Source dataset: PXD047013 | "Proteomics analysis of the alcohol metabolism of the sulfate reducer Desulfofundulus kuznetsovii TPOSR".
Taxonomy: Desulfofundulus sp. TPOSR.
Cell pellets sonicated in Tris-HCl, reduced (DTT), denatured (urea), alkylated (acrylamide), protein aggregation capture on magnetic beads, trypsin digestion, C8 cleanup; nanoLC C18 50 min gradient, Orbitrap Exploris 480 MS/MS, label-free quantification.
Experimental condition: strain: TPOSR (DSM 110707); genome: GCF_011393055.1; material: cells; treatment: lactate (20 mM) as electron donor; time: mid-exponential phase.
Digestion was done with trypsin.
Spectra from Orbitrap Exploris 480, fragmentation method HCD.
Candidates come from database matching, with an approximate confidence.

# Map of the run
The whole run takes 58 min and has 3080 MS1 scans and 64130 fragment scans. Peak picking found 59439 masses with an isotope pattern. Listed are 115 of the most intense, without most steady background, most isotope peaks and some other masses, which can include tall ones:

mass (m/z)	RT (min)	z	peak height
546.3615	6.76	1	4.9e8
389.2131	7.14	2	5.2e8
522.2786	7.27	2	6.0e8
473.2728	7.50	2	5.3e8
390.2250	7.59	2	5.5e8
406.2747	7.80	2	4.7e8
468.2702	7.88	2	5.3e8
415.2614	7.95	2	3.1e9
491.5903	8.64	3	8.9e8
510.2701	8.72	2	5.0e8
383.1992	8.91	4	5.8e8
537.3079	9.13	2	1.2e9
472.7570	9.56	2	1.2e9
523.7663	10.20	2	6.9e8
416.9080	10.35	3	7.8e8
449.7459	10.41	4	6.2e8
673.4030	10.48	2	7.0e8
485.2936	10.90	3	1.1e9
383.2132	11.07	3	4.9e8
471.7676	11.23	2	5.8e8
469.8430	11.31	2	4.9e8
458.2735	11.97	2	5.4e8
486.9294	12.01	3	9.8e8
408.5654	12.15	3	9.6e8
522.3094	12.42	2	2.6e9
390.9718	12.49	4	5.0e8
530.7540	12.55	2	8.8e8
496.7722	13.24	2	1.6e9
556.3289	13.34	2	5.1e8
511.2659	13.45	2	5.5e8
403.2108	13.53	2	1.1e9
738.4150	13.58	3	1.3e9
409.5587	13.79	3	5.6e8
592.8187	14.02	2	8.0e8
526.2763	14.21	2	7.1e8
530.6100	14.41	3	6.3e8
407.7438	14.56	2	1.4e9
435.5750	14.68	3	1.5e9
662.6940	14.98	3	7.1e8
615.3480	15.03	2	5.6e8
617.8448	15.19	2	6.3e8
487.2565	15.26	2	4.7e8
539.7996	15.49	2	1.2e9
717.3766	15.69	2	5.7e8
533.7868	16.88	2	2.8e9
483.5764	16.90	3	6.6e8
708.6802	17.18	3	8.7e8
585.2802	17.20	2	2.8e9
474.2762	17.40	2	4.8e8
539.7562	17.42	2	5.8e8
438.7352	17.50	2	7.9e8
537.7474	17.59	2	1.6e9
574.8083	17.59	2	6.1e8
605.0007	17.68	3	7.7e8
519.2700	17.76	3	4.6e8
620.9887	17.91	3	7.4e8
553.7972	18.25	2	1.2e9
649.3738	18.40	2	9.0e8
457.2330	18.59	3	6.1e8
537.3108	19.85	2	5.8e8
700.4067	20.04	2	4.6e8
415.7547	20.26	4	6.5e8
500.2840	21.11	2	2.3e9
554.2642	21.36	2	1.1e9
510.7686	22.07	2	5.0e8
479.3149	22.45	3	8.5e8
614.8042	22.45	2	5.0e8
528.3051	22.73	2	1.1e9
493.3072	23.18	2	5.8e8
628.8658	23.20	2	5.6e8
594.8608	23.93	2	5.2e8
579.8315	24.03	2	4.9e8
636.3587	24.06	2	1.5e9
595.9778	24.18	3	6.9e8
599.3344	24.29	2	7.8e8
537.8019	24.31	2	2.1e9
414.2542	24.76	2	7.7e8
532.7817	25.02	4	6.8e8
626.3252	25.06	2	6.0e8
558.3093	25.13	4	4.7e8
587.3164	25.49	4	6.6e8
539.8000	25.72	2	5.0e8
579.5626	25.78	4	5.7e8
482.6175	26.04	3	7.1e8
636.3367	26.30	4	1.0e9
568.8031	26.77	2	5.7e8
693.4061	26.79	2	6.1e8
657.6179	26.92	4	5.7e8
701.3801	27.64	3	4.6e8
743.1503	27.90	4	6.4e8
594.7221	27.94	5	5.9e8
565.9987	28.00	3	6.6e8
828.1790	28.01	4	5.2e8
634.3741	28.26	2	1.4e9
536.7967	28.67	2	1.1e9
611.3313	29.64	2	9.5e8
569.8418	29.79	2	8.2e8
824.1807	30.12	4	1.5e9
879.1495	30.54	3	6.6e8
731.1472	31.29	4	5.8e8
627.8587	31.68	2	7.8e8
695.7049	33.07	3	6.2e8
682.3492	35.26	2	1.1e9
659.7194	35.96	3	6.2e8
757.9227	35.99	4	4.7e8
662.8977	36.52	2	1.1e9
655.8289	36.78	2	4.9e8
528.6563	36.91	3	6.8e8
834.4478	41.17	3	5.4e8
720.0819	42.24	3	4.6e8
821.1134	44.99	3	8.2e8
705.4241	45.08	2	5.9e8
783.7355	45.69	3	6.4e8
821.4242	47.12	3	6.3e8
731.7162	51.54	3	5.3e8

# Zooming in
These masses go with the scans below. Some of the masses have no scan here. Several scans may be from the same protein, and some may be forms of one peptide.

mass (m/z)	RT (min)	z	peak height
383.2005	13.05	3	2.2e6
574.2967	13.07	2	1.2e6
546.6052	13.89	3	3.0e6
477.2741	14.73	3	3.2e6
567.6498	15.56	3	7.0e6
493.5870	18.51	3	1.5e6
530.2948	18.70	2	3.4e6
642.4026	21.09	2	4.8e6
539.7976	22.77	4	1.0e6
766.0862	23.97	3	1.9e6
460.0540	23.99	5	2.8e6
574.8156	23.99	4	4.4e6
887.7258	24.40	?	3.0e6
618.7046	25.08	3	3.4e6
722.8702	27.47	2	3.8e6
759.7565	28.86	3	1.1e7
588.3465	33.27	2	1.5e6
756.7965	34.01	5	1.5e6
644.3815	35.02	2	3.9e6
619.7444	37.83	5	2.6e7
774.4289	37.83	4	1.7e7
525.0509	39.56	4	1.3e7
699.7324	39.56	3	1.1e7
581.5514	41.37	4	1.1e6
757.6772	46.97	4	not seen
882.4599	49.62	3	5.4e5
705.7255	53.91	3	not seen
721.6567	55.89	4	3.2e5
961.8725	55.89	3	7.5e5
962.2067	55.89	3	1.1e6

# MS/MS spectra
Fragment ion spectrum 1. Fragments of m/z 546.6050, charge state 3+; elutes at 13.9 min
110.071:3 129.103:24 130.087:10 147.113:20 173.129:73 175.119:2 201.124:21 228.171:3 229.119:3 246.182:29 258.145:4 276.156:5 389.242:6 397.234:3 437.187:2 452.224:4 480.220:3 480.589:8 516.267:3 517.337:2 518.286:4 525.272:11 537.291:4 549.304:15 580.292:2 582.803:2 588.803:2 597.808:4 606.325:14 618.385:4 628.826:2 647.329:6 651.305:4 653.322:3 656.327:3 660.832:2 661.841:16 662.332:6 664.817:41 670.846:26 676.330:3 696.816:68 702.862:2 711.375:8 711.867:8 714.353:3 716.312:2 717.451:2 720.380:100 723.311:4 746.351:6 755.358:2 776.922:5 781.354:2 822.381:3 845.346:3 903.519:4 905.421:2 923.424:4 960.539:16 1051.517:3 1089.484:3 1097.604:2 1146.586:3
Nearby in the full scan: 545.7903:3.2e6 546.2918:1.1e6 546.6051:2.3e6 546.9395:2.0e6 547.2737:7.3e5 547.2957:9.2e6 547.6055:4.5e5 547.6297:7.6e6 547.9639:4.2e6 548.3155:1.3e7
Annotated peaks: y1 +K at 147.11; y2 +V at 246.18; y6^2 at 397.23; b6 at 716.31; b7 +E at 845.35; b11^2 at 696.82; b12^2 +V at 746.35; y1-H2O at 129.10; y1-NH3 at 130.09; y2-H2O at 228.17; b7-CH4SO at 781.35; precursor-CH4SO^3 at 525.27
Leading candidate: M[Oxidation]RPEGEELRYDVK
Chance of being right: 90%
Next best: none
From: non-specific serine/threonine protein kinase (SAMN02745219_01301, A0A1M6EVT3, Desulfofundulus thermosubterraneus)
Looks chimeric with: SLVENHGGEVTKLEK/3 at m/z 547.30, with b2 at 201.12; y2 at 276.16; y3 at 389.24; y4 at 517.34; y5 at 618.39; y6 at 717.45; y8 at 903.52; b9 at 923.42; y9 at 960.54; y10 at 1097.60

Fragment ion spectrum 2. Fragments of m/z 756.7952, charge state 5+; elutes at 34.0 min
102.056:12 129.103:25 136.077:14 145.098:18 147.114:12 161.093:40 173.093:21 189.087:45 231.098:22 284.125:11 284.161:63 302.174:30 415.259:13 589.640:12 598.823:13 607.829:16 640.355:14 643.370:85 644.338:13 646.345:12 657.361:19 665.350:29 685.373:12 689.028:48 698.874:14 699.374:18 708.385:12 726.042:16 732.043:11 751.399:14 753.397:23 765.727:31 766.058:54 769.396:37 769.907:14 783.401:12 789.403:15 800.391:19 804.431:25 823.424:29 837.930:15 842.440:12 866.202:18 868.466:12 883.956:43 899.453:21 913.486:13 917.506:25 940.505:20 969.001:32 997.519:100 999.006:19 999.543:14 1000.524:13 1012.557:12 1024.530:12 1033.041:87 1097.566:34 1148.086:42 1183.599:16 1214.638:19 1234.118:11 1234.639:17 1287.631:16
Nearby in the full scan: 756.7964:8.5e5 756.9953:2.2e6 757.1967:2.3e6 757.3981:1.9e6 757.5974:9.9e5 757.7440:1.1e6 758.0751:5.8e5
Annotated peaks: y1 +K at 147.11; y5 at 640.36; y6 +E at 769.40; y7 +V at 868.47; y11 at 1287.63; y11^2 at 644.34; y15^2 at 883.96; y15^3 at 589.64; y16^2 +I at 940.51; y17^2 +G at 969.00; y17^3 at 646.35; y18^2 +G at 997.52; y18^3 at 665.35; y19^2 +A at 1033.04; y19^3 at 689.03; y20^2 +E at 1097.57; y20^3 at 732.04; y21^2 +T at 1148.09; y21^3 at 765.73; y22^2 +A at 1183.60; y22^3 at 789.40; y23^2 +T at 1234.12; b2 +TS at 189.09; b3 +L at 302.17; b4 +L at 415.26; b9 at 999.54; b11 +TN at 1214.64; b11^2 at 607.83; b12^2 +V at 657.36; y1-H2O at 129.10; y6-H2O at 751.40; y19-NH3^2 at 1024.53; b3-H2O at 284.16; b11-H2O^2 at 598.82; b13-H2O^2 at 698.87; b13-NH3^2 at 699.37; b18-H2O^2 at 913.49; b20-NH3^2 at 999.01; a2 at 161.09; precursor-NH3^5 at 753.40; int. TA-CO at 145.10; int. TA at 173.09; int. ET at 231.10; Imm-E at 102.06; Imm-Y at 136.08; y21^3+i at 766.06
Leading candidate: TSLLDAIRETNVTATEAGGITQHIGAYQVEHNNKK
Chance of being right: 99%
Next best: none
From: Translation initiation factor IF-2 (infB, A0A1M6B4N7, Desulfofundulus thermosubterraneus)

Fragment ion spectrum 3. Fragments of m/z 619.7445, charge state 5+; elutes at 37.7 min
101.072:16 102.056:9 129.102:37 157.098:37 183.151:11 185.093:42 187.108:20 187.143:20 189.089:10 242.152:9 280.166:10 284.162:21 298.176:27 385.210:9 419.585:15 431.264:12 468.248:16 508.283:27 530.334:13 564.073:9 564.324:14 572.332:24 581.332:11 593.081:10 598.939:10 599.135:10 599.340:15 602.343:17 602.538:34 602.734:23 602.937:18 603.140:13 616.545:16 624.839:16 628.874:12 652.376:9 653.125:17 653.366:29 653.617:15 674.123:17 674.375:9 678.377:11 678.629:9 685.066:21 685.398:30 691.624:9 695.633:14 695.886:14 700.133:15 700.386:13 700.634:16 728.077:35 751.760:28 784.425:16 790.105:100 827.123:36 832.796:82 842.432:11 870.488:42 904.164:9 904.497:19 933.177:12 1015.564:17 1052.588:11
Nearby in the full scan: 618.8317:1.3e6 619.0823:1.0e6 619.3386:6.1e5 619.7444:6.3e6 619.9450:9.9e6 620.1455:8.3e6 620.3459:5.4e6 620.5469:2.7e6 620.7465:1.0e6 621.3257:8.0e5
Annotated peaks: y4 at 431.26; y5 +V at 530.33; y10 at 1015.56; y10^2 at 508.28; y11^2 +K at 572.33; y12^2 +L at 628.87; y12^3 at 419.59; y19^3 at 685.07; y20^3 +E at 728.08; y21^3 +A at 751.76; y22^3 +D at 790.11; y23^3 +Q at 832.80; y24^3 +L at 870.49; y25^3 +T at 904.16; y26^3 +S at 933.18; b2 +SP at 185.09; b3 +L at 298.18; b4 +S at 385.21; b6 +TL at 599.34; b8 +QD at 842.43; y1-H2O at 129.10; b3-H2O at 280.17; b5-H2O at 468.25; b6-H2O at 581.33; a2 at 157.10; int. ST at 189.09; int. LQ at 242.15; Imm-Q at 101.07; Imm-E at 102.06; y19^3+i at 685.40; y25^3+i at 904.50
Leading candidate: SPLSTLQDAEVERVLAELKGGNEKVVNAK
Chance of being right: 99%
Next best: none
From: Translation initiation factor IF-2 (infB, A0A1M6B4N7, Desulfofundulus thermosubterraneus)

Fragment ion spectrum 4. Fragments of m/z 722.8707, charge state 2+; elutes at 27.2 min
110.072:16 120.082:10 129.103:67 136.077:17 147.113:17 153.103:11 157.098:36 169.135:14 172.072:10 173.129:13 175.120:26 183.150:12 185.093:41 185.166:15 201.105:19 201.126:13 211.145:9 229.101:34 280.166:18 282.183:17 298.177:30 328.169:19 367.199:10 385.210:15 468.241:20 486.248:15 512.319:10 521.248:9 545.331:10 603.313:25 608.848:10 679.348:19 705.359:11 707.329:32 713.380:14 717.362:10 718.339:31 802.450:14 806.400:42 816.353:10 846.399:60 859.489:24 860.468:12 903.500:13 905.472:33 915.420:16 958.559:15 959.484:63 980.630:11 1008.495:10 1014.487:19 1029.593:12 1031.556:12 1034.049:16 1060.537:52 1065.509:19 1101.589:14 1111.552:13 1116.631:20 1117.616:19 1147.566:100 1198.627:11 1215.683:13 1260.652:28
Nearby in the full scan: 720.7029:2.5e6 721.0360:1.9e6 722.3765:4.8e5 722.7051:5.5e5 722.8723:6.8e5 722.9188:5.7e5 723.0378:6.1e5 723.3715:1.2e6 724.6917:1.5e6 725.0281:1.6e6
Compared with scan 3, the neutral mass is about 1649.96 Da lighter. Shared peaks include that scan's b2, b3 and b4.
Annotated peaks: y1 +R at 175.12; y5 at 603.31; y6 +D at 718.34; y7 +Q at 846.40; y8 +L at 959.48; y9 +T at 1060.54; y10 +S at 1147.57; y11 +L at 1260.65; b2 +SP at 185.09; b3 +L at 298.18; b4 +S at 385.21; b3-H2O at 280.17; b4-H2O at 367.20; a2 at 157.10; int. LS-CO at 173.13; int. PL-CO at 183.15; int. LS at 201.13; int. PL at 211.15
Leading candidate: SPLSTLQDAEVER
Chance of being right: 99%
Next best: none
From: Translation initiation factor IF-2 (infB, A0A1M6B4N7, Desulfofundulus thermosubterraneus)

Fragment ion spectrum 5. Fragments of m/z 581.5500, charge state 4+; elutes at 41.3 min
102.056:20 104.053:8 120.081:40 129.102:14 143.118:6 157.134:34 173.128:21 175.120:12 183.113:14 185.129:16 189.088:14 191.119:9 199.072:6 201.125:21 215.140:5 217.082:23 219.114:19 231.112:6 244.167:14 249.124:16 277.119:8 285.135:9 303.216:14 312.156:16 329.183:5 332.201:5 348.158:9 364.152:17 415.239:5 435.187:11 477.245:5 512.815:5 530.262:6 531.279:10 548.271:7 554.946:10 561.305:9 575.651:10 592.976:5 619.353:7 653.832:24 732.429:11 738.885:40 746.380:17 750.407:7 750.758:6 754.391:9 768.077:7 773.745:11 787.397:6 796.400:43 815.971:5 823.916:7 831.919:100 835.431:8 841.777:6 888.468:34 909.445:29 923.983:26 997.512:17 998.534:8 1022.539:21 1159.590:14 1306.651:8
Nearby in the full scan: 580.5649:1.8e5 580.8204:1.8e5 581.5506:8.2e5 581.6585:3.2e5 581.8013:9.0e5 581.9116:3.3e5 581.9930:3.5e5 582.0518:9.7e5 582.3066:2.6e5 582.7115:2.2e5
Annotated peaks: y1 +R at 175.12; y2 +K at 303.22; y4 +EE at 561.31; y6 +GQ at 746.38; y7 +Y at 909.45; y8 +L at 1022.54; y9 +H at 1159.59; y10 +F at 1306.65; y10^2 at 653.83; y12^2 +GI at 738.89; y13^2 +D at 796.40; y14^2 +A at 831.92; y14^3 at 554.95; y15^2 +I at 888.47; y16^2 +A at 923.98; y17^2 +F at 997.51; b2 +LS at 201.13; b5 +EFA at 548.27; y13-H2O^2 at 787.40; b2-H2O at 183.11; b3-H2O at 312.16; b5-H2O at 530.26; a2 at 173.13; int. AI-CO at 157.13; int. AI at 185.13; int. SE-CO at 189.09; int. FA-CO at 191.12; int. SE-H2O at 199.07; int. SE at 217.08; int. FA at 219.11; int. EF-CO at 249.12; int. EF at 277.12; int. FH at 285.14; int. FAI at 332.20; int. EFA at 348.16; int. SEF at 364.15; int. SEFA at 435.19; Imm-E at 102.06; Imm-F at 120.08
Leading candidate: LSEFAIADGIFHLYGQEEKR
Chance of being right: 99%
Next best: none
From: non-specific serine/threonine protein kinase (SAMN02745219_01301, A0A1M6EVT3, Desulfofundulus thermosubterraneus)

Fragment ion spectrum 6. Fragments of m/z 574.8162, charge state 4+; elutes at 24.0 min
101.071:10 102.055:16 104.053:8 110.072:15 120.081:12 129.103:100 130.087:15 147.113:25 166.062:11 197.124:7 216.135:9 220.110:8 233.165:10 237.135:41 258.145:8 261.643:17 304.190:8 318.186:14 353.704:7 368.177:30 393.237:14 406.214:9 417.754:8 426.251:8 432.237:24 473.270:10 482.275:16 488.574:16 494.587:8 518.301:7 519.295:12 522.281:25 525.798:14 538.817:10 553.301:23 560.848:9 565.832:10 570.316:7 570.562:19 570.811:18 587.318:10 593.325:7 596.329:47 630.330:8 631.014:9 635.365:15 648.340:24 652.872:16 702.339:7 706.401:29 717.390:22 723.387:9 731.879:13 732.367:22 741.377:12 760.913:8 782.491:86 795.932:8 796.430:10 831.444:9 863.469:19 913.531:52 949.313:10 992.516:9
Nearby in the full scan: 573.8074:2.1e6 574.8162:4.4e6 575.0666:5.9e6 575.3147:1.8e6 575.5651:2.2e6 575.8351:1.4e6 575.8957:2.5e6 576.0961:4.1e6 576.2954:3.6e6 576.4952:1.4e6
Annotated peaks: y1 +K at 147.11; y3 +MQ at 406.21; y4 +L at 519.30; y5 +E at 648.34; y7 +SK at 863.47; y7^2 at 432.24; y8 +E at 992.52; y9^2 +I at 553.30; y12^2 +ELD at 731.88; y13^2 +K at 795.93; y14^2 +A at 831.44; b3 +RVH at 393.24; b3^2 at 197.12; b4 +E at 522.28; b4^2 at 261.64; b5 +L at 635.37; b5^2 at 318.19; b6 +A at 706.40; b6^2 at 353.70; b7^2 +K at 417.75; b8^2 +E at 482.28; b9^2 +L at 538.82; b10^2 +D at 596.33; b11^2 +I at 652.87; b12^2 +E at 717.39; b13^2 +S at 760.91; b15^3 +KE at 593.33; b16^3 +L at 631.01; y1-H2O at 129.10; y1-NH3 at 130.09; y2-NH3 at 258.15; y5-H2O at 630.33; b8-H2O^2 at 473.27; b10-H2O^2 at 587.32; precursor-H2O^4 at 570.32; precursor-NH3^4 at 570.56; int. SK at 216.14; int. VH at 237.14; Imm-Q at 101.07; Imm-E at 102.06; Imm-M at 104.05; Imm-H at 110.07; precursor-NH3^4+i at 570.81; y13^2+i at 796.43
Leading candidate: RVHELAKELDIESKELMQK
Chance of being right: 99%
Next best: none
From: Translation initiation factor IF-2 (infB, A0A1M6B4N7, Desulfofundulus thermosubterraneus)

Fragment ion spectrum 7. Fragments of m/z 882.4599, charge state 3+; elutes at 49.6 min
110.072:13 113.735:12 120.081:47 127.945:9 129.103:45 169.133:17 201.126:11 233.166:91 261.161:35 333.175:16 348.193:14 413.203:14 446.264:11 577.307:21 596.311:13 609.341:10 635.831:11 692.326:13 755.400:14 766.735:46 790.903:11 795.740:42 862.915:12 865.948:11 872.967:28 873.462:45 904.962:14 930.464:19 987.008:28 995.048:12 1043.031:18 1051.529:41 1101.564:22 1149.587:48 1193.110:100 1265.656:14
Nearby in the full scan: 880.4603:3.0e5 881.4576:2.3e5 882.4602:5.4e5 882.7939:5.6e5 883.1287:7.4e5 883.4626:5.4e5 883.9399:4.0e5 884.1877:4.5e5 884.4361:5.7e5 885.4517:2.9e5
Annotated peaks: y3 +GEK at 333.18; y4 +I at 446.26; y5 +M at 577.31; y6 +D at 692.33; y11 at 1265.66; y15^2 at 872.97; y16^2 +D at 930.46; y17^2 +L at 987.01; y18^2 +E at 1051.53; y20^2 +PV at 1149.59; y21^2 +S at 1193.11; y21^3 at 795.74; b2 +FI at 261.16; b3 +S at 348.19; y1-H2O at 129.10; y18-NH3^2 at 1043.03; b14-H2O^2 at 790.90; a2 at 233.17; int. SPVE at 413.20; Imm-H at 110.07; Imm-F at 120.08; y15^2+i at 873.46
Leading candidate: FISPVELDVDKHAFEILDMIGEK
Chance of being right: 99%
Next best: none
From: non-specific serine/threonine protein kinase (SAMN02745219_01301, A0A1M6EVT3, Desulfofundulus thermosubterraneus)

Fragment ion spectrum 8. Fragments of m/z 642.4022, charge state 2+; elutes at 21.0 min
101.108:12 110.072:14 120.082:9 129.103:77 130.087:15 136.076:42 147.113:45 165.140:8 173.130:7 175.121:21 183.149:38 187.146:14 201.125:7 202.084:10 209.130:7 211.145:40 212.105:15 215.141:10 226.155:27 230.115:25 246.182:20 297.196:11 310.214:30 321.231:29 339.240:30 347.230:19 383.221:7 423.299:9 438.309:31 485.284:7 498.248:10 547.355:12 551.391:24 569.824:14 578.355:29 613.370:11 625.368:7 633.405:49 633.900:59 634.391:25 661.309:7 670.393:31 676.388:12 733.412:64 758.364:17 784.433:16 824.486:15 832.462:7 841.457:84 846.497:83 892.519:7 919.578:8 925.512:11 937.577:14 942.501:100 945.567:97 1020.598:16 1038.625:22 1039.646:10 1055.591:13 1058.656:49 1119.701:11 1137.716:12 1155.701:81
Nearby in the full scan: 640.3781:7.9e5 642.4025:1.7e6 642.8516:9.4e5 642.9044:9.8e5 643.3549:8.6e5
Annotated peaks: y1 +K at 147.11; y2 +V at 246.18; y3 +T at 347.23; y5 +SI at 547.36; y6 +E at 676.39; y7 +G at 733.41; y8 +I at 846.50; y9 +V at 945.57; y10 +I at 1058.66; y11 +P at 1155.70; y11^2 at 578.36; b2 +KP at 226.16; b3 +I at 339.24; b4 +V at 438.31; b5 +I at 551.39; b8 +GES at 824.49; b9 +I at 937.58; b10 +T at 1038.63; y1-H2O at 129.10; y1-NH3 at 130.09; b2-NH3 at 209.13; b3-H2O at 321.23; a1 at 101.11; precursor-H2O^2 at 633.41; int. SI-CO at 173.13; int. PI-CO at 183.15; int. IT-CO at 187.15; int. SI at 201.13; int. PI at 211.15; int. IT at 215.14; int. PIV at 310.21; int. PIVI at 423.30
Leading candidate: KPIVIGESITVK
Chance of being right: 99%
Next best: none
From: Translation initiation factor IF-2 (infB, A0A1M6B4N7, Desulfofundulus thermosubterraneus)
Looks chimeric with: GATLTGNGPEVLR/2 at m/z 642.85, with y1 at 175.12; b3 at 230.12; y5 at 613.37; y6 at 670.39; y7 at 784.43; y8 at 841.46; y9 at 942.50; y10 at 1055.59

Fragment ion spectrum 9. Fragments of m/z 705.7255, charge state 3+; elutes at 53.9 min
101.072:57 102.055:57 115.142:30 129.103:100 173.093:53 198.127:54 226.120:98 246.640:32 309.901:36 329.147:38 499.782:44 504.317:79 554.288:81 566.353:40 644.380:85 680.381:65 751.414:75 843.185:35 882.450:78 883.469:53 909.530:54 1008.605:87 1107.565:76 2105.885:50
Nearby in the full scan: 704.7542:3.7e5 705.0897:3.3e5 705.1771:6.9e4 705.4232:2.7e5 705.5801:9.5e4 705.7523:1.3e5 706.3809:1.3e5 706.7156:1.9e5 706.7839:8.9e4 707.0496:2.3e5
Annotated peaks: y6 at 680.38; y7 +A at 751.41; y8 +M at 882.45; y10 +PQ at 1107.57; y10^2 at 554.29; b5 at 566.35; b8 +LTE at 909.53; b9 +V at 1008.61; Imm-Q at 101.07; Imm-E at 102.06
Leading candidate: IPLELLTEVPQMALTSGFR
Chance of being right: 90%
Next best: none
From: Heterodisulfide reductase subunit C (SAMN02745219_03086, A0A1M6L8S7, Desulfofundulus thermosubterraneus)

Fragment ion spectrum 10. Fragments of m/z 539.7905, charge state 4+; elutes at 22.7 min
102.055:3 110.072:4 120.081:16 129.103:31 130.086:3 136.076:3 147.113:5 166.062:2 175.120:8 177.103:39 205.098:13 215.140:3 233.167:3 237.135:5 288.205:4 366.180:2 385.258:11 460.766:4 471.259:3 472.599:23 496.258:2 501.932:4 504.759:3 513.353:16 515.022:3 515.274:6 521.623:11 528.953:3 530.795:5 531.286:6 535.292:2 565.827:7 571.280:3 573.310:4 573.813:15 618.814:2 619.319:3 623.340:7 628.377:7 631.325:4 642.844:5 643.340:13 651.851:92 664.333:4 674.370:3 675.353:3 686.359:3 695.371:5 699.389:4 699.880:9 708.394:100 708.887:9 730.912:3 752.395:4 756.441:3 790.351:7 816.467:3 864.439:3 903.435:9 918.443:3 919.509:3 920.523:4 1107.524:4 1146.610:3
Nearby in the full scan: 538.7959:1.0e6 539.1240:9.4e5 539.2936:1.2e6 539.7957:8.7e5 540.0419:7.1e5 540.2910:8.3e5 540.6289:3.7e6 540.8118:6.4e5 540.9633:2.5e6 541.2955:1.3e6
Annotated peaks: y1 +K at 147.11; y4 +LM[Oxidation]Q at 535.29; y5 +E at 664.33; y8^2 +ESK at 504.76; y10^2 +DI at 618.81; y11^2 +L at 675.35; y17^3 at 686.36; y17^4 at 515.02; b2 +VH at 237.14; b3 +E at 366.18; b8 at 920.52; b8^2 at 460.77; y1-H2O at 129.10; y1-NH3 at 130.09; Imm-E at 102.06; Imm-H at 110.07; y17^4+i at 515.27; y10^2+i at 619.32
Leading candidate: VHELAKELDIESKELM[Oxidation]QK
Chance of being right: 90%
Next best: none
From: Translation initiation factor IF-2 (infB, A0A1M6B4N7, Desulfofundulus thermosubterraneus)

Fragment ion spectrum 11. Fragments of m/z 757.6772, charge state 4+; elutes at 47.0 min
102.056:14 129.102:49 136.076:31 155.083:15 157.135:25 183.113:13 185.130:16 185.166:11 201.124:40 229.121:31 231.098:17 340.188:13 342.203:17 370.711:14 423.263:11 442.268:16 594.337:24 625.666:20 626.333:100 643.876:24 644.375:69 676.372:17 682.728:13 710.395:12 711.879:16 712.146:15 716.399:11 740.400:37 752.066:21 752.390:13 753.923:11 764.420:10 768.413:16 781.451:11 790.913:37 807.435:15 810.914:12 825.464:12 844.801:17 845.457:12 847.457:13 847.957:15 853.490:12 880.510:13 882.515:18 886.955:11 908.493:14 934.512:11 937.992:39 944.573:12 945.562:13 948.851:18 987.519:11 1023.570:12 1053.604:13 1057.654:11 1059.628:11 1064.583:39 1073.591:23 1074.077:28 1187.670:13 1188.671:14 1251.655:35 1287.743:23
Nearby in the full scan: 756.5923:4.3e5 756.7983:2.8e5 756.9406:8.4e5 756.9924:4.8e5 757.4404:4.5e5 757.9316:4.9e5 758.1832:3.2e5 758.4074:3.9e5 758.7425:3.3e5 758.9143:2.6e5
Annotated peaks: y5 at 594.34; y11 at 1251.66; y11^2 at 626.33; y13^2 +EV at 740.40; y14^2 +T at 790.91; y15^2 +L at 847.46; y19^2 at 1073.59; b2 +EV at 229.12; b3 +L at 342.20; y1-H2O at 129.10; y19-H2O^2 at 1064.58; b4-H2O at 423.26; b16-NH3^2 at 880.51; a1 at 102.06; a2 at 201.12; int. PLE at 340.19; int. AEKI at 442.27; y15^2+i at 847.96
Leading candidate: EVLVAEKIPLELLTEVPQM[Oxidation]ALTSGFRK
Chance of being right: 90%
Next best: none
From: Heterodisulfide reductase subunit C (SAMN02745219_03086, A0A1M6L8S7, Desulfofundulus thermosubterraneus)

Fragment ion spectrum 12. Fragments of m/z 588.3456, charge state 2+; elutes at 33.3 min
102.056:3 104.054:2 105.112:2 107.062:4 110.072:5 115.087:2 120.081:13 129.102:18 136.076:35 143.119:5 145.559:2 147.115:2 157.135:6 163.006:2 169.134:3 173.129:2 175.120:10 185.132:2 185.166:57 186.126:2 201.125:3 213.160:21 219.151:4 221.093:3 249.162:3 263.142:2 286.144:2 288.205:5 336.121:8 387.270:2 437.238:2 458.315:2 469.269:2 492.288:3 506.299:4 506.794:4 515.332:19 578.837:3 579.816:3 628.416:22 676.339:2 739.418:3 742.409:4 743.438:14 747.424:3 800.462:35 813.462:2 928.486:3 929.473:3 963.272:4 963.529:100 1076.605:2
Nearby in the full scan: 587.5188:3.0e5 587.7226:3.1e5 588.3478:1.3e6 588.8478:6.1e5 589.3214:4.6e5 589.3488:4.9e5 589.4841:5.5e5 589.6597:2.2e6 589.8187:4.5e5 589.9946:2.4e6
Annotated peaks: y1 +R at 175.12; y2 +L at 288.21; y3 +V at 387.27; y4 +A at 458.32; y5 +G at 515.33; y6 +L at 628.42; y7 +D at 743.44; y8 +G at 800.46; y9 +Y at 963.53; y10 +I at 1076.61; b2 +VI at 213.16; a2 at 185.17; int. YG at 221.09; int. YGD at 336.12; Imm-Y at 136.08
Leading candidate: VIYGDLGAVLR
Chance of being right: 99%
Next best: none
From: non-specific serine/threonine protein kinase (SAMN02745219_01301, A0A1M6EVT3, Desulfofundulus thermosubterraneus)

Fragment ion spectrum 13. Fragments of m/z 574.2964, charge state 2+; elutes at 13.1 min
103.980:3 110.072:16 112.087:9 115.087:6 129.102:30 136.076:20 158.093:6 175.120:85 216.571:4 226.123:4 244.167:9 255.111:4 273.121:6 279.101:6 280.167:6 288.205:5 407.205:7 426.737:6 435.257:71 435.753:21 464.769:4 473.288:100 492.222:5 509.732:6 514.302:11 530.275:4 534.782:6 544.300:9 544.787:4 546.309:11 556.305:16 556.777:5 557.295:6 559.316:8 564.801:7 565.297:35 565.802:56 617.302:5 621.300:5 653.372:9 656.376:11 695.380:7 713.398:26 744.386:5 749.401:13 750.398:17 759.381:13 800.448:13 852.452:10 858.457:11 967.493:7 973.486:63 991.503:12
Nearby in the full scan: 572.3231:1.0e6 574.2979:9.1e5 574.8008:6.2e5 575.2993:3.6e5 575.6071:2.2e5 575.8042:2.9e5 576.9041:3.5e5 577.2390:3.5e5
Annotated peaks: y1 +R at 175.12; y5 at 559.32; y5^2 at 280.17; y6 +P at 656.38; y7 +G at 713.40; y8^2 +R at 435.26; b2 +YD at 279.10; b4 +RG at 492.22; b7 +PGL at 759.38; b8 +V at 858.46; b9 +D at 973.49; y1-NH3 at 158.09; y2-NH3 at 273.12; y7-H2O at 695.38; y8-NH3 at 852.45; y8-NH3^2 at 426.74; y9-NH3 at 967.49; a3 at 407.21; precursor-H2O^2 at 565.30; Imm-R-NH3 at 112.09; Imm-Y at 136.08
Leading candidate: YDRGPGLVDR
Chance of being right: 99%
Next best: none
From: Translation initiation factor IF-2 (infB, A0A1M6B4N7, Desulfofundulus thermosubterraneus)

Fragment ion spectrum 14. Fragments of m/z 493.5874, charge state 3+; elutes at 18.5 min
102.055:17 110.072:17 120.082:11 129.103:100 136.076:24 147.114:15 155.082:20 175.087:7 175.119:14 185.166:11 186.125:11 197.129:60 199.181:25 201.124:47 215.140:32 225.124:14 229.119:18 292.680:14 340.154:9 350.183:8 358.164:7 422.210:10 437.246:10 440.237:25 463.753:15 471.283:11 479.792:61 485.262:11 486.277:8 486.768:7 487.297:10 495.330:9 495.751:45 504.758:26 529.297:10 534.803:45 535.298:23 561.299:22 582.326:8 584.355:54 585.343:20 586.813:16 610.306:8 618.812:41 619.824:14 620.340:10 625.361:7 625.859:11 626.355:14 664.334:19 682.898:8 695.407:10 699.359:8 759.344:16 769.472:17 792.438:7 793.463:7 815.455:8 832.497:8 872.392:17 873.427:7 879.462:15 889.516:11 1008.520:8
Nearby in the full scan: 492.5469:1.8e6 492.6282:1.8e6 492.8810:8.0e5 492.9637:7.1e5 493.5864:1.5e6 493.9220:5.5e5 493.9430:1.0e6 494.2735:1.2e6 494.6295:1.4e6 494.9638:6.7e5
Compared with scan 10, this peptide measures about 677.39 Da lighter. Recurring here: scan 10's y1, y4, y5, y8^2 and y10^2.
Annotated peaks: y1 +K at 147.11; y3 +M[Oxidation]Q at 422.21; y4 +L at 535.30; y5 +E at 664.33; y6 +K at 792.44; y7 +S at 879.46; y7^2 at 440.24; y8 +E at 1008.52; y8^2 at 504.76; y9^2 +I at 561.30; y10^2 +D at 618.81; b3 +ELD at 358.16; y1-H2O at 129.10; y8-H2O^2 at 495.75; y10-CH4SO^2 at 586.81; y10-NH3^2 at 610.31; b2-H2O at 225.12; b3-H2O at 340.15; a1 at 102.06; a2 at 215.14
Leading candidate: ELDIESKELM[Oxidation]QK
Chance of being right: 99%
Next best: none
From: Translation initiation factor IF-2 (infB, A0A1M6B4N7, Desulfofundulus thermosubterraneus)

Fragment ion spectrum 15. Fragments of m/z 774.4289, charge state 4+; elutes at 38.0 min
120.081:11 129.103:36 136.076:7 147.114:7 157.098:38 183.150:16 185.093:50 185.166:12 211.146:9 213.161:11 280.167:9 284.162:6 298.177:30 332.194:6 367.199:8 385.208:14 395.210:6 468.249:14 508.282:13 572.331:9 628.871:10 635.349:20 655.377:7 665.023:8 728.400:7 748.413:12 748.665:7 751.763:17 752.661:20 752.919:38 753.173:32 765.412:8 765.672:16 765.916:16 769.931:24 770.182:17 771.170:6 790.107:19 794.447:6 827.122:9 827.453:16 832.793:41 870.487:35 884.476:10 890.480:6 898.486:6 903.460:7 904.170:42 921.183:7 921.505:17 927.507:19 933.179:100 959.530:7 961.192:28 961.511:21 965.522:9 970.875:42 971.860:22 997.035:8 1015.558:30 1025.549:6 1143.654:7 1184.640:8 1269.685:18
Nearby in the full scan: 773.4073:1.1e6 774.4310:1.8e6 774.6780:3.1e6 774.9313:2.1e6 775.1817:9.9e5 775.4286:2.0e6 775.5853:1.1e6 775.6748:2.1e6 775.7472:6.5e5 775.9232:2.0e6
Same neutral mass as scan 3, in a different charge state and at about the same time. The peaks in common include that scan's y11^2, y12^2, y21^3, y22^3, y23^3, y24^3, y25^3 and y26^3.
Annotated peaks: y1 +K at 147.11; y3 +NA at 332.19; y10 at 1015.56; y10^2 at 508.28; y11 +K at 1143.65; y11^2 at 572.33; y12^2 +L at 628.87; y21^3 at 751.76; y22^3 +D at 790.11; y23^3 +Q at 832.79; y24^3 +L at 870.49; y25^3 +T at 904.17; y26^3 +S at 933.18; y27^3 +L at 970.88; b2 +SP at 185.09; b3 +L at 298.18; b4 +S at 385.21; y1-H2O at 129.10; b3-H2O at 280.17; b4-H2O at 367.20; b5-H2O at 468.25; a2 at 157.10; precursor-H2O^4 at 769.93; int. PL-CO at 183.15; int. VL-CO at 185.17; int. PL at 211.15; int. VL at 213.16; precursor-H2O^4+i at 770.18
Leading candidate: SPLSTLQDAEVERVLAELKGGNEKVVNAK
Chance of being right: 90%
Next best: none
From: Translation initiation factor IF-2 (infB, A0A1M6B4N7, Desulfofundulus thermosubterraneus)

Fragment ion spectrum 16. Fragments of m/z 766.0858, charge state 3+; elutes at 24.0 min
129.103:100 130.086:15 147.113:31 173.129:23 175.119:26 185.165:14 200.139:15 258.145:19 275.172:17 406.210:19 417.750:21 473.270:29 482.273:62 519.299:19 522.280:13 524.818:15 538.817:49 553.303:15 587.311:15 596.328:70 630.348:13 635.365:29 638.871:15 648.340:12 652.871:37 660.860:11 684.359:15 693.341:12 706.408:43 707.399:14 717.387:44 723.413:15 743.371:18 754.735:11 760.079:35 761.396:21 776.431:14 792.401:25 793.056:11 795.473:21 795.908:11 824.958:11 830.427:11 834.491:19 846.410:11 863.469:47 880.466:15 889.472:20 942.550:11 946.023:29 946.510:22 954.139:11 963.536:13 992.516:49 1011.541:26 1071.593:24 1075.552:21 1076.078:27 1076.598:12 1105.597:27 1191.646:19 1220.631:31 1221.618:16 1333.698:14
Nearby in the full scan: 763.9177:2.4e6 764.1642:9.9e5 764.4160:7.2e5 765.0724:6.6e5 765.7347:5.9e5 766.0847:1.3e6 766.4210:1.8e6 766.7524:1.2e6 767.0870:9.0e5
Same neutral mass as scan 6, in a different charge state and at about the same time. The peaks in common include scan 6's b12^2, y1, y3, y4, y5, y7, y8 and y9^2.
Annotated peaks: y1 +K at 147.11; y2 +Q at 275.17; y3 +M at 406.21; y4 +L at 519.30; y5 +E at 648.34; y6 +K at 776.43; y7 +S at 863.47; y8 +E at 992.52; y9 +I at 1105.60; y9^2 at 553.30; y10 +D at 1220.63; y11 +L at 1333.70; y13^2 +KE at 795.91; b4 at 522.28; b5 +L at 635.37; b6 +A at 706.41; b7 +K at 834.49; b7^2 at 417.75; b8 +E at 963.54; b8^2 at 482.27; b9^2 +L at 538.82; b10 +D at 1191.65; b10^2 at 596.33; b11^2 +I at 652.87; b12^2 +E at 717.39; b14^2 +SK at 824.96; b15^2 +E at 889.47; b16^2 +L at 946.02; b17^2 +M at 1011.54; b18^2 +Q at 1075.55; y1-H2O at 129.10; y1-NH3 at 130.09; y2-NH3 at 258.15; b8-NH3 at 946.51; b8-H2O^2 at 473.27; b10-H2O^2 at 587.31; b15-H2O^2 at 880.47; precursor-H2O^3 at 760.08; int. AK at 200.14
Leading candidate: RVHELAKELDIESKELMQK
Chance of being right: 99%
Next best: none
From: Translation initiation factor IF-2 (infB, A0A1M6B4N7, Desulfofundulus thermosubterraneus)

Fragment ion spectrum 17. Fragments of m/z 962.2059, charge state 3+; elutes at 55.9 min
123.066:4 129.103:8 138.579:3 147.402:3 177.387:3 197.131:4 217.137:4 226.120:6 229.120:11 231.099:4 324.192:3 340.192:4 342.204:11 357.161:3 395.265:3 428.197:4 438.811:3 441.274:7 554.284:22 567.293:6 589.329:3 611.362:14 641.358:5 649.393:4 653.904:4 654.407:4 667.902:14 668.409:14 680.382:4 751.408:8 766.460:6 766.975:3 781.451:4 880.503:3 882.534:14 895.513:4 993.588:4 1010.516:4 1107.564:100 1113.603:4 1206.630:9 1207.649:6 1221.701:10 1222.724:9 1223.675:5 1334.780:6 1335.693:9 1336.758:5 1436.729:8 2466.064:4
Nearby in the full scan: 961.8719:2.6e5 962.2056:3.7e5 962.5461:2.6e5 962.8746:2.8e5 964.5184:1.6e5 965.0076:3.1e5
Annotated peaks: y5 at 567.29; y6 +L at 680.38; y7 +A at 751.41; y9 +QM at 1010.52; y10 +P at 1107.56; y10^2 at 554.28; y11 +V at 1206.63; y12 +E at 1335.69; y13 +T at 1436.73; b2 +EV at 229.12; b3 +L at 342.20; b4 +V at 441.27; b6 +AE at 641.36; b8 +KI at 882.53; b11 +PLE at 1221.70; b11^2 at 611.36; b12 +L at 1334.78; b12^2 at 667.90; y20-NH3^2 at 1113.60; b3-H2O at 324.19; b14-NH3^2 at 766.46; b16-NH3^2 at 880.50; int. VP at 197.13; int. PQ at 226.12; int. TE at 231.10; int. PLE at 340.19; int. PQM at 357.16; int. PQMA at 428.20; b12^2+i at 668.41
Leading candidate: EVLVAEKIPLELLTEVPQMALTSGFR at M+1
Chance of being right: 99%
Next best: none
From: Heterodisulfide reductase subunit C (SAMN02745219_03086, A0A1M6L8S7, Desulfofundulus thermosubterraneus)

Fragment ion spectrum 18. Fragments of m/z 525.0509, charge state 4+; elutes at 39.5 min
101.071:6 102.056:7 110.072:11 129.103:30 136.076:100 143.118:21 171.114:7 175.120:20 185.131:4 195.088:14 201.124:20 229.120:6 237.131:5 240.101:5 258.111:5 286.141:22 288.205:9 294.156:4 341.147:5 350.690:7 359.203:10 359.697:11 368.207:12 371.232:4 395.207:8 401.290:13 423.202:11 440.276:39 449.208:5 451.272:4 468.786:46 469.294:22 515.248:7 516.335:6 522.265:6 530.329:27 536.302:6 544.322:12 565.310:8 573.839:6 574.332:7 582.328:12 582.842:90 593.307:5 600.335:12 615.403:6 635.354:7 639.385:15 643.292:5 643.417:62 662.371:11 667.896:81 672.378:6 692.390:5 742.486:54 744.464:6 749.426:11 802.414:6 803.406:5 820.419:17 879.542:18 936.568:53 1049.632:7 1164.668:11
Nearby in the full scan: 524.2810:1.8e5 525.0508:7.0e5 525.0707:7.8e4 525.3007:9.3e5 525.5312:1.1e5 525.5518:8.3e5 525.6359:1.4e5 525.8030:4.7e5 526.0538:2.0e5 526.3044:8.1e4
Annotated peaks: y1 +R at 175.12; y2 +I at 288.21; y3 +I at 401.29; y4 +E at 530.33; y5 +L at 643.42; y6 +V at 742.49; y7 +H at 879.54; y7^2 at 440.28; y8 +G at 936.57; y8^2 at 468.79; y9 +I at 1049.63; y10 +D at 1164.67; y10^2 at 582.84; y11^2 +I at 639.39; y12^2 +G at 667.90; y13^2 +Y at 749.43; b3 +LKE at 371.23; b5 +QT at 600.34; b7 +YG at 820.42; y10-H2O^2 at 573.84; y10-NH3^2 at 574.33; b5-H2O at 582.33; b7-H2O at 802.41; b7-NH3 at 803.41; int. GI-CO at 143.12; int. GI at 171.11; int. GH at 195.09; int. ID-CO at 201.12; int. ID at 229.12; int. EQ-H2O at 240.10; int. EQ at 258.11; int. GID at 286.14; int. GHV at 294.16; int. DIGH at 423.20; int. YGID at 449.21; Imm-Q at 101.07; Imm-E at 102.06; Imm-H at 110.07; Imm-Y at 136.08
Leading candidate: LKEQTYGIDIGHVLEIIR
Chance of being right: 99%
Next best: none
From: CheW protein (SAMN02745219_02755, A0A1M6K151, Desulfofundulus thermosubterraneus)

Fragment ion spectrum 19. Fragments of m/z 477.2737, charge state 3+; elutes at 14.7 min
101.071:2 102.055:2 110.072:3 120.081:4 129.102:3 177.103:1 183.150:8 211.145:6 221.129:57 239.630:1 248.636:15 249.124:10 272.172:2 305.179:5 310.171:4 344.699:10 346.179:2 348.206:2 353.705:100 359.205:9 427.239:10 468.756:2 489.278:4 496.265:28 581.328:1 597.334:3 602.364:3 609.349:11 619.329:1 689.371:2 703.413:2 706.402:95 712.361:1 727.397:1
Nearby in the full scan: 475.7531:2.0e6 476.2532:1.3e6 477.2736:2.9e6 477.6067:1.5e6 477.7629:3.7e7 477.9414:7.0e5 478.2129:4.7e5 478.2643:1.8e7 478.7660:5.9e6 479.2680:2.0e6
Annotated peaks: y4 at 489.28; y5 +L at 602.36; y6 +T at 703.41; b6 at 727.40; y1-H2O at 129.10; b5-NH3 at 581.33; Imm-E at 102.06
Leading candidate: KELLNETLADRK
Chance of being right: 90%
Next best: none
From: Translation initiation factor IF-2 (infB, A0A1M6B4N7, Desulfofundulus thermosubterraneus)
Looks chimeric with: TFPLHSPR/2 at m/z 477.76, with b2 at 249.12; y2 at 272.17; b3 at 346.18; y3 at 359.21; y4 at 496.27; y5 at 609.35; y6 at 706.40

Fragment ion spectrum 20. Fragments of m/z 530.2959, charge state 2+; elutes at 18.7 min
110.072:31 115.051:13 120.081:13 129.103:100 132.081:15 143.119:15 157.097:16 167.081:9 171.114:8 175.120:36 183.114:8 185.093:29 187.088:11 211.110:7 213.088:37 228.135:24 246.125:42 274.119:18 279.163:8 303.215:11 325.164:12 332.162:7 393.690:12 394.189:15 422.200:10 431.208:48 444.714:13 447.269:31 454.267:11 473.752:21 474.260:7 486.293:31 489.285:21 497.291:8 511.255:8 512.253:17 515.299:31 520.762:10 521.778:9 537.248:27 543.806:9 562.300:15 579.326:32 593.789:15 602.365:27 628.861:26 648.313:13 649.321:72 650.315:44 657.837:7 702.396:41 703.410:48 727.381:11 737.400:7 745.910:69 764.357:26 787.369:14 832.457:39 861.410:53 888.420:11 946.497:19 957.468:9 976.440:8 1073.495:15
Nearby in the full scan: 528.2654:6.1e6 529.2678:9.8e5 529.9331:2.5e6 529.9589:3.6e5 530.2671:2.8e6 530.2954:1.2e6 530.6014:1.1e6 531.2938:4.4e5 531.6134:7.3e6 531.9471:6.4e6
Against scan 19, the neutral mass is about 370.22 Da lighter. Shared peaks include scan 19's y4, y5 and y6.
Annotated peaks: y2 +RK at 303.22; y4 +AD at 489.29; y5 +L at 602.37; y6 +T at 703.41; y7 +E at 832.46; y8 +N at 946.50; y8^2 at 473.75; b2 +LN at 228.14; y1-H2O at 129.10; b2-NH3 at 211.11; precursor-NH3^2 at 521.78
Leading candidate: LNETLADRK
Chance of being right: 99%
Next best: none
From: Translation initiation factor IF-2 (infB, A0A1M6B4N7, Desulfofundulus thermosubterraneus)

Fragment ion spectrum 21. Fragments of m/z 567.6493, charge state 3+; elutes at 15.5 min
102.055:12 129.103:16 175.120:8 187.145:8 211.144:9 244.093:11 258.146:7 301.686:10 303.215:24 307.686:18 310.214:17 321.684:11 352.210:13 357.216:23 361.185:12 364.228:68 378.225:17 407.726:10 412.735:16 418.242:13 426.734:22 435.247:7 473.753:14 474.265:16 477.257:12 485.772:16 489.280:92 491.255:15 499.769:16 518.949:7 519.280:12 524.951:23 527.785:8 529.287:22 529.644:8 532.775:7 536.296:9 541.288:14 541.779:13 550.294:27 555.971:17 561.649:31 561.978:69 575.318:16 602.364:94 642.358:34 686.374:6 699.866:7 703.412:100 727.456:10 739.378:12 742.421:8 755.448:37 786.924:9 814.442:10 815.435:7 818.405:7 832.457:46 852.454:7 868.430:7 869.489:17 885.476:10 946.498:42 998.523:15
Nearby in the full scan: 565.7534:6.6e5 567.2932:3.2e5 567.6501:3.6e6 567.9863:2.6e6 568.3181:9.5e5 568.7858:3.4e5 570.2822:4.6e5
Relative to scan 19, the neutral mass is about 271.13 Da heavier. The peaks in common include that scan's y4, y5 and y6. Moved by the same mass: scan 19's b6 to 998.52 (b8 here).
Annotated peaks: y2 +RK at 303.22; y3 +D at 418.24; y4 +A at 489.28; y5 +L at 602.36; y5^2 at 301.69; y6 +T at 703.41; y6^2 at 352.21; y7 +E at 832.46; y8 +N at 946.50; y8^2 at 473.75; b5 at 642.36; b5^2 at 321.68; b6 +L at 755.45; b6^2 at 378.23; b7 +N at 869.49; b7^2 at 435.25; b8 +E at 998.52; b8^2 at 499.77; b9^2 +T at 550.29; b12^2 +LAD at 699.87; y1-H2O at 129.10; y7-H2O at 814.44; y7-NH3 at 815.44; y7-H2O^2 at 407.73; b7-NH3 at 852.45; b7-NH3^2 at 426.73; b8-NH3^2 at 491.26; b9-H2O^2 at 541.29; b9-NH3^2 at 541.78; precursor-H2O^3 at 561.65; precursor-NH3^3 at 561.98; int. NE at 244.09; int. KE at 258.15; Imm-E at 102.06
Leading candidate: DRKELLNETLADRK
Chance of being right: 99%
Next best: none
From: Translation initiation factor IF-2 (infB, A0A1M6B4N7, Desulfofundulus thermosubterraneus)

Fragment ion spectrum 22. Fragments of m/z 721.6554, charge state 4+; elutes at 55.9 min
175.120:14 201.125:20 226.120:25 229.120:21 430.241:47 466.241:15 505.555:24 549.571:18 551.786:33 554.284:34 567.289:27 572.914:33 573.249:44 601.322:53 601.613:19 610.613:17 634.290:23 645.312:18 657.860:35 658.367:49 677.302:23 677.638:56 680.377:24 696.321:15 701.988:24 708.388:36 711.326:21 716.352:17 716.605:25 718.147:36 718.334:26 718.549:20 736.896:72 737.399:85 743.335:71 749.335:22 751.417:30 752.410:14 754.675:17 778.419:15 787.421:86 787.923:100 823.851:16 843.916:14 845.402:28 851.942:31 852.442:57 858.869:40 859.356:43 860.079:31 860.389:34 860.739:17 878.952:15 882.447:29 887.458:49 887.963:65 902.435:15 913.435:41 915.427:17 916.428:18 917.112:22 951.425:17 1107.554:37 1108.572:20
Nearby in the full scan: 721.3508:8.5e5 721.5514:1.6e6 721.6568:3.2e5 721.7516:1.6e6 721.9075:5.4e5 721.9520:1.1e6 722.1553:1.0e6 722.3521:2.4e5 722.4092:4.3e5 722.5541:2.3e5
Compared with scan 9, the neutral mass is about 768.44 Da heavier. Recurring here: scan 9's y6, y7, y8, y10 and y10^2.
Annotated peaks: y1 +R at 175.12; y4 +SGF at 466.24; y5 +T at 567.29; y6 +L at 680.38; y7 +A at 751.42; y8 +M at 882.45; y10 +PQ at 1107.55; y10^2 at 554.28; b2 +EV at 229.12; y16-H2O^2 at 887.46; y16-NH3^2 at 887.96; b7-NH3 at 752.41; a2 at 201.13
Leading candidate: EVLVAEKIPLELLTEVPQMALTSGFR
Chance of being right: 90%
Next best: none
From: Heterodisulfide reductase subunit C (SAMN02745219_03086, A0A1M6L8S7, Desulfofundulus thermosubterraneus)

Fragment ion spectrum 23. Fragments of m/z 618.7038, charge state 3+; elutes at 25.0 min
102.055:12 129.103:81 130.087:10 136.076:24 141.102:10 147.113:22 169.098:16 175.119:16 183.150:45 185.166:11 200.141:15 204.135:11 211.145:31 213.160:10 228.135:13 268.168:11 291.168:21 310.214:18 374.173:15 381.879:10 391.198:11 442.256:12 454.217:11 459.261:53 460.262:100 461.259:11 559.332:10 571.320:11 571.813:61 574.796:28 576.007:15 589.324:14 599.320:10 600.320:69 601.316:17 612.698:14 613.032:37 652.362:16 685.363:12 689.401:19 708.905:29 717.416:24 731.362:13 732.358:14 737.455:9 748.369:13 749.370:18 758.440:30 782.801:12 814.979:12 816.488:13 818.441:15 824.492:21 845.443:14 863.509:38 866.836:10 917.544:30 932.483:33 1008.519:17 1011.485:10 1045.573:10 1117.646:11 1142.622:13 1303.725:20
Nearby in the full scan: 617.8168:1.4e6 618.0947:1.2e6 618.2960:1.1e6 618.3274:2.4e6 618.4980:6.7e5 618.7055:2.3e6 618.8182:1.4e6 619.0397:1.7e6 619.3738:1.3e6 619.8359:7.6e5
Against scan 8, the neutral mass is about 570.30 Da heavier. Recurring here: that scan's b8 and y1. Moved by the same mass, divided by the ion's charge: scan 8's y2 to 816.49 (y7 here), y3 to 917.54 (y8 here), y5 to 1117.65 (y10 here), y7 to 1303.73 (y12 here), y11^2 to 863.51 (y16^2 here).
Annotated peaks: y1 +K at 147.11; y5 at 589.32; y6 +K at 717.42; y7 +V at 816.49; y8 +T at 917.54; y10 +SI at 1117.65; y10^2 at 559.33; y12 +GE at 1303.73; y12^2 at 652.36; y13^2 +I at 708.91; y14^2 +V at 758.44; y15^2 +I at 814.98; y16^2 +P at 863.51; y16^3 at 576.01; b7 at 737.46; b8 +S at 824.49; y1-H2O at 129.10; y1-NH3 at 130.09; y5-H2O at 571.32; b4-NH3^2 at 211.15; b13-NH3^2 at 689.40; precursor-H2O^3 at 612.70; precursor-NH3^3 at 613.03; int. PIV at 310.21; Imm-E at 102.06
Leading candidate: KPIVIGESITVKELAEK
Chance of being right: 99%
Next best: none
From: Translation initiation factor IF-2 (infB, A0A1M6B4N7, Desulfofundulus thermosubterraneus)

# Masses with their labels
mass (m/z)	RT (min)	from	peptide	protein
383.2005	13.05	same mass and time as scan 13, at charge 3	YDRGPGLVDR	infB
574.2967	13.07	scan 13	YDRGPGLVDR	infB
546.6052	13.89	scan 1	M[Oxidation]RPEGEELRYDVK	non-specific serine/threonine protein kinase (A0A1M6EVT3)
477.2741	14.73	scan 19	KELLNETLADRK	infB
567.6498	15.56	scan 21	DRKELLNETLADRK	infB
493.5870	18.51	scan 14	ELDIESKELM[Oxidation]QK	infB
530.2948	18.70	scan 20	LNETLADRK	infB
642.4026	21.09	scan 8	KPIVIGESITVK	infB
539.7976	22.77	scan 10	VHELAKELDIESKELM[Oxidation]QK	infB
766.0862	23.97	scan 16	RVHELAKELDIESKELMQK	infB
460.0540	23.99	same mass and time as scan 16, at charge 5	RVHELAKELDIESKELMQK	infB
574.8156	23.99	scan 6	RVHELAKELDIESKELMQK	infB
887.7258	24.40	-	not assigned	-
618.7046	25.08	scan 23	KPIVIGESITVKELAEK	infB
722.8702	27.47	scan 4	SPLSTLQDAEVER	infB
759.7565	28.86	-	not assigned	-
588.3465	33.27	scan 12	VIYGDLGAVLR	non-specific serine/threonine protein kinase (A0A1M6EVT3)
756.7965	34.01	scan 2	TSLLDAIRETNVTATEAGGITQHIGAYQVEHNNKK	infB
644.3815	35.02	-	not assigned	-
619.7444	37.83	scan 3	SPLSTLQDAEVERVLAELKGGNEKVVNAK	infB
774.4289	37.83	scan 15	SPLSTLQDAEVERVLAELKGGNEKVVNAK	infB
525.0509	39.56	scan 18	LKEQTYGIDIGHVLEIIR	CheW protein (A0A1M6K151)
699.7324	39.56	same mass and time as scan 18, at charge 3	LKEQTYGIDIGHVLEIIR	CheW protein (A0A1M6K151)
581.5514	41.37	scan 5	LSEFAIADGIFHLYGQEEKR	non-specific serine/threonine protein kinase (A0A1M6EVT3)
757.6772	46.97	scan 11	EVLVAEKIPLELLTEVPQM[Oxidation]ALTSGFRK	Heterodisulfide reductase subunit C (A0A1M6L8S7)
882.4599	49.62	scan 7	FISPVELDVDKHAFEILDMIGEK	non-specific serine/threonine protein kinase (A0A1M6EVT3)
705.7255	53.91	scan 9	IPLELLTEVPQMALTSGFR	Heterodisulfide reductase subunit C (A0A1M6L8S7)
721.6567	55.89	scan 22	EVLVAEKIPLELLTEVPQMALTSGFR	Heterodisulfide reductase subunit C (A0A1M6L8S7)
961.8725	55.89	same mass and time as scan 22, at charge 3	EVLVAEKIPLELLTEVPQMALTSGFR	Heterodisulfide reductase subunit C (A0A1M6L8S7)
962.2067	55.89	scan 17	EVLVAEKIPLELLTEVPQMALTSGFR at M+1	Heterodisulfide reductase subunit C (A0A1M6L8S7)

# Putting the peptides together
- Scans 1, 5, 7 and 12: 4 peptides of non-specific serine/threonine protein kinase (SAMN02745219_01301, A0A1M6EVT3, Desulfofundulus thermosubterraneus). These scans cover residues 85-95, 168-187, 223-235 and 324-346 of its 467 residues.
- Scans 2, 3, 4, 6, 8, 10, 13, 14, 15, 16, 19, 20, 21 and 23: 12 peptides of Translation initiation factor IF-2 (infB, A0A1M6B4N7, Desulfofundulus thermosubterraneus). These scans cover residues 5-23, 33-61, 105-114, 229-242, 267-283 and 365-399 of its 851 residues.
- Scans 9, 11, 17 and 22: 3 peptides of Heterodisulfide reductase subunit C (SAMN02745219_03086, A0A1M6L8S7, Desulfofundulus thermosubterraneus). These scans cover residues 104-130 of its 133 residues.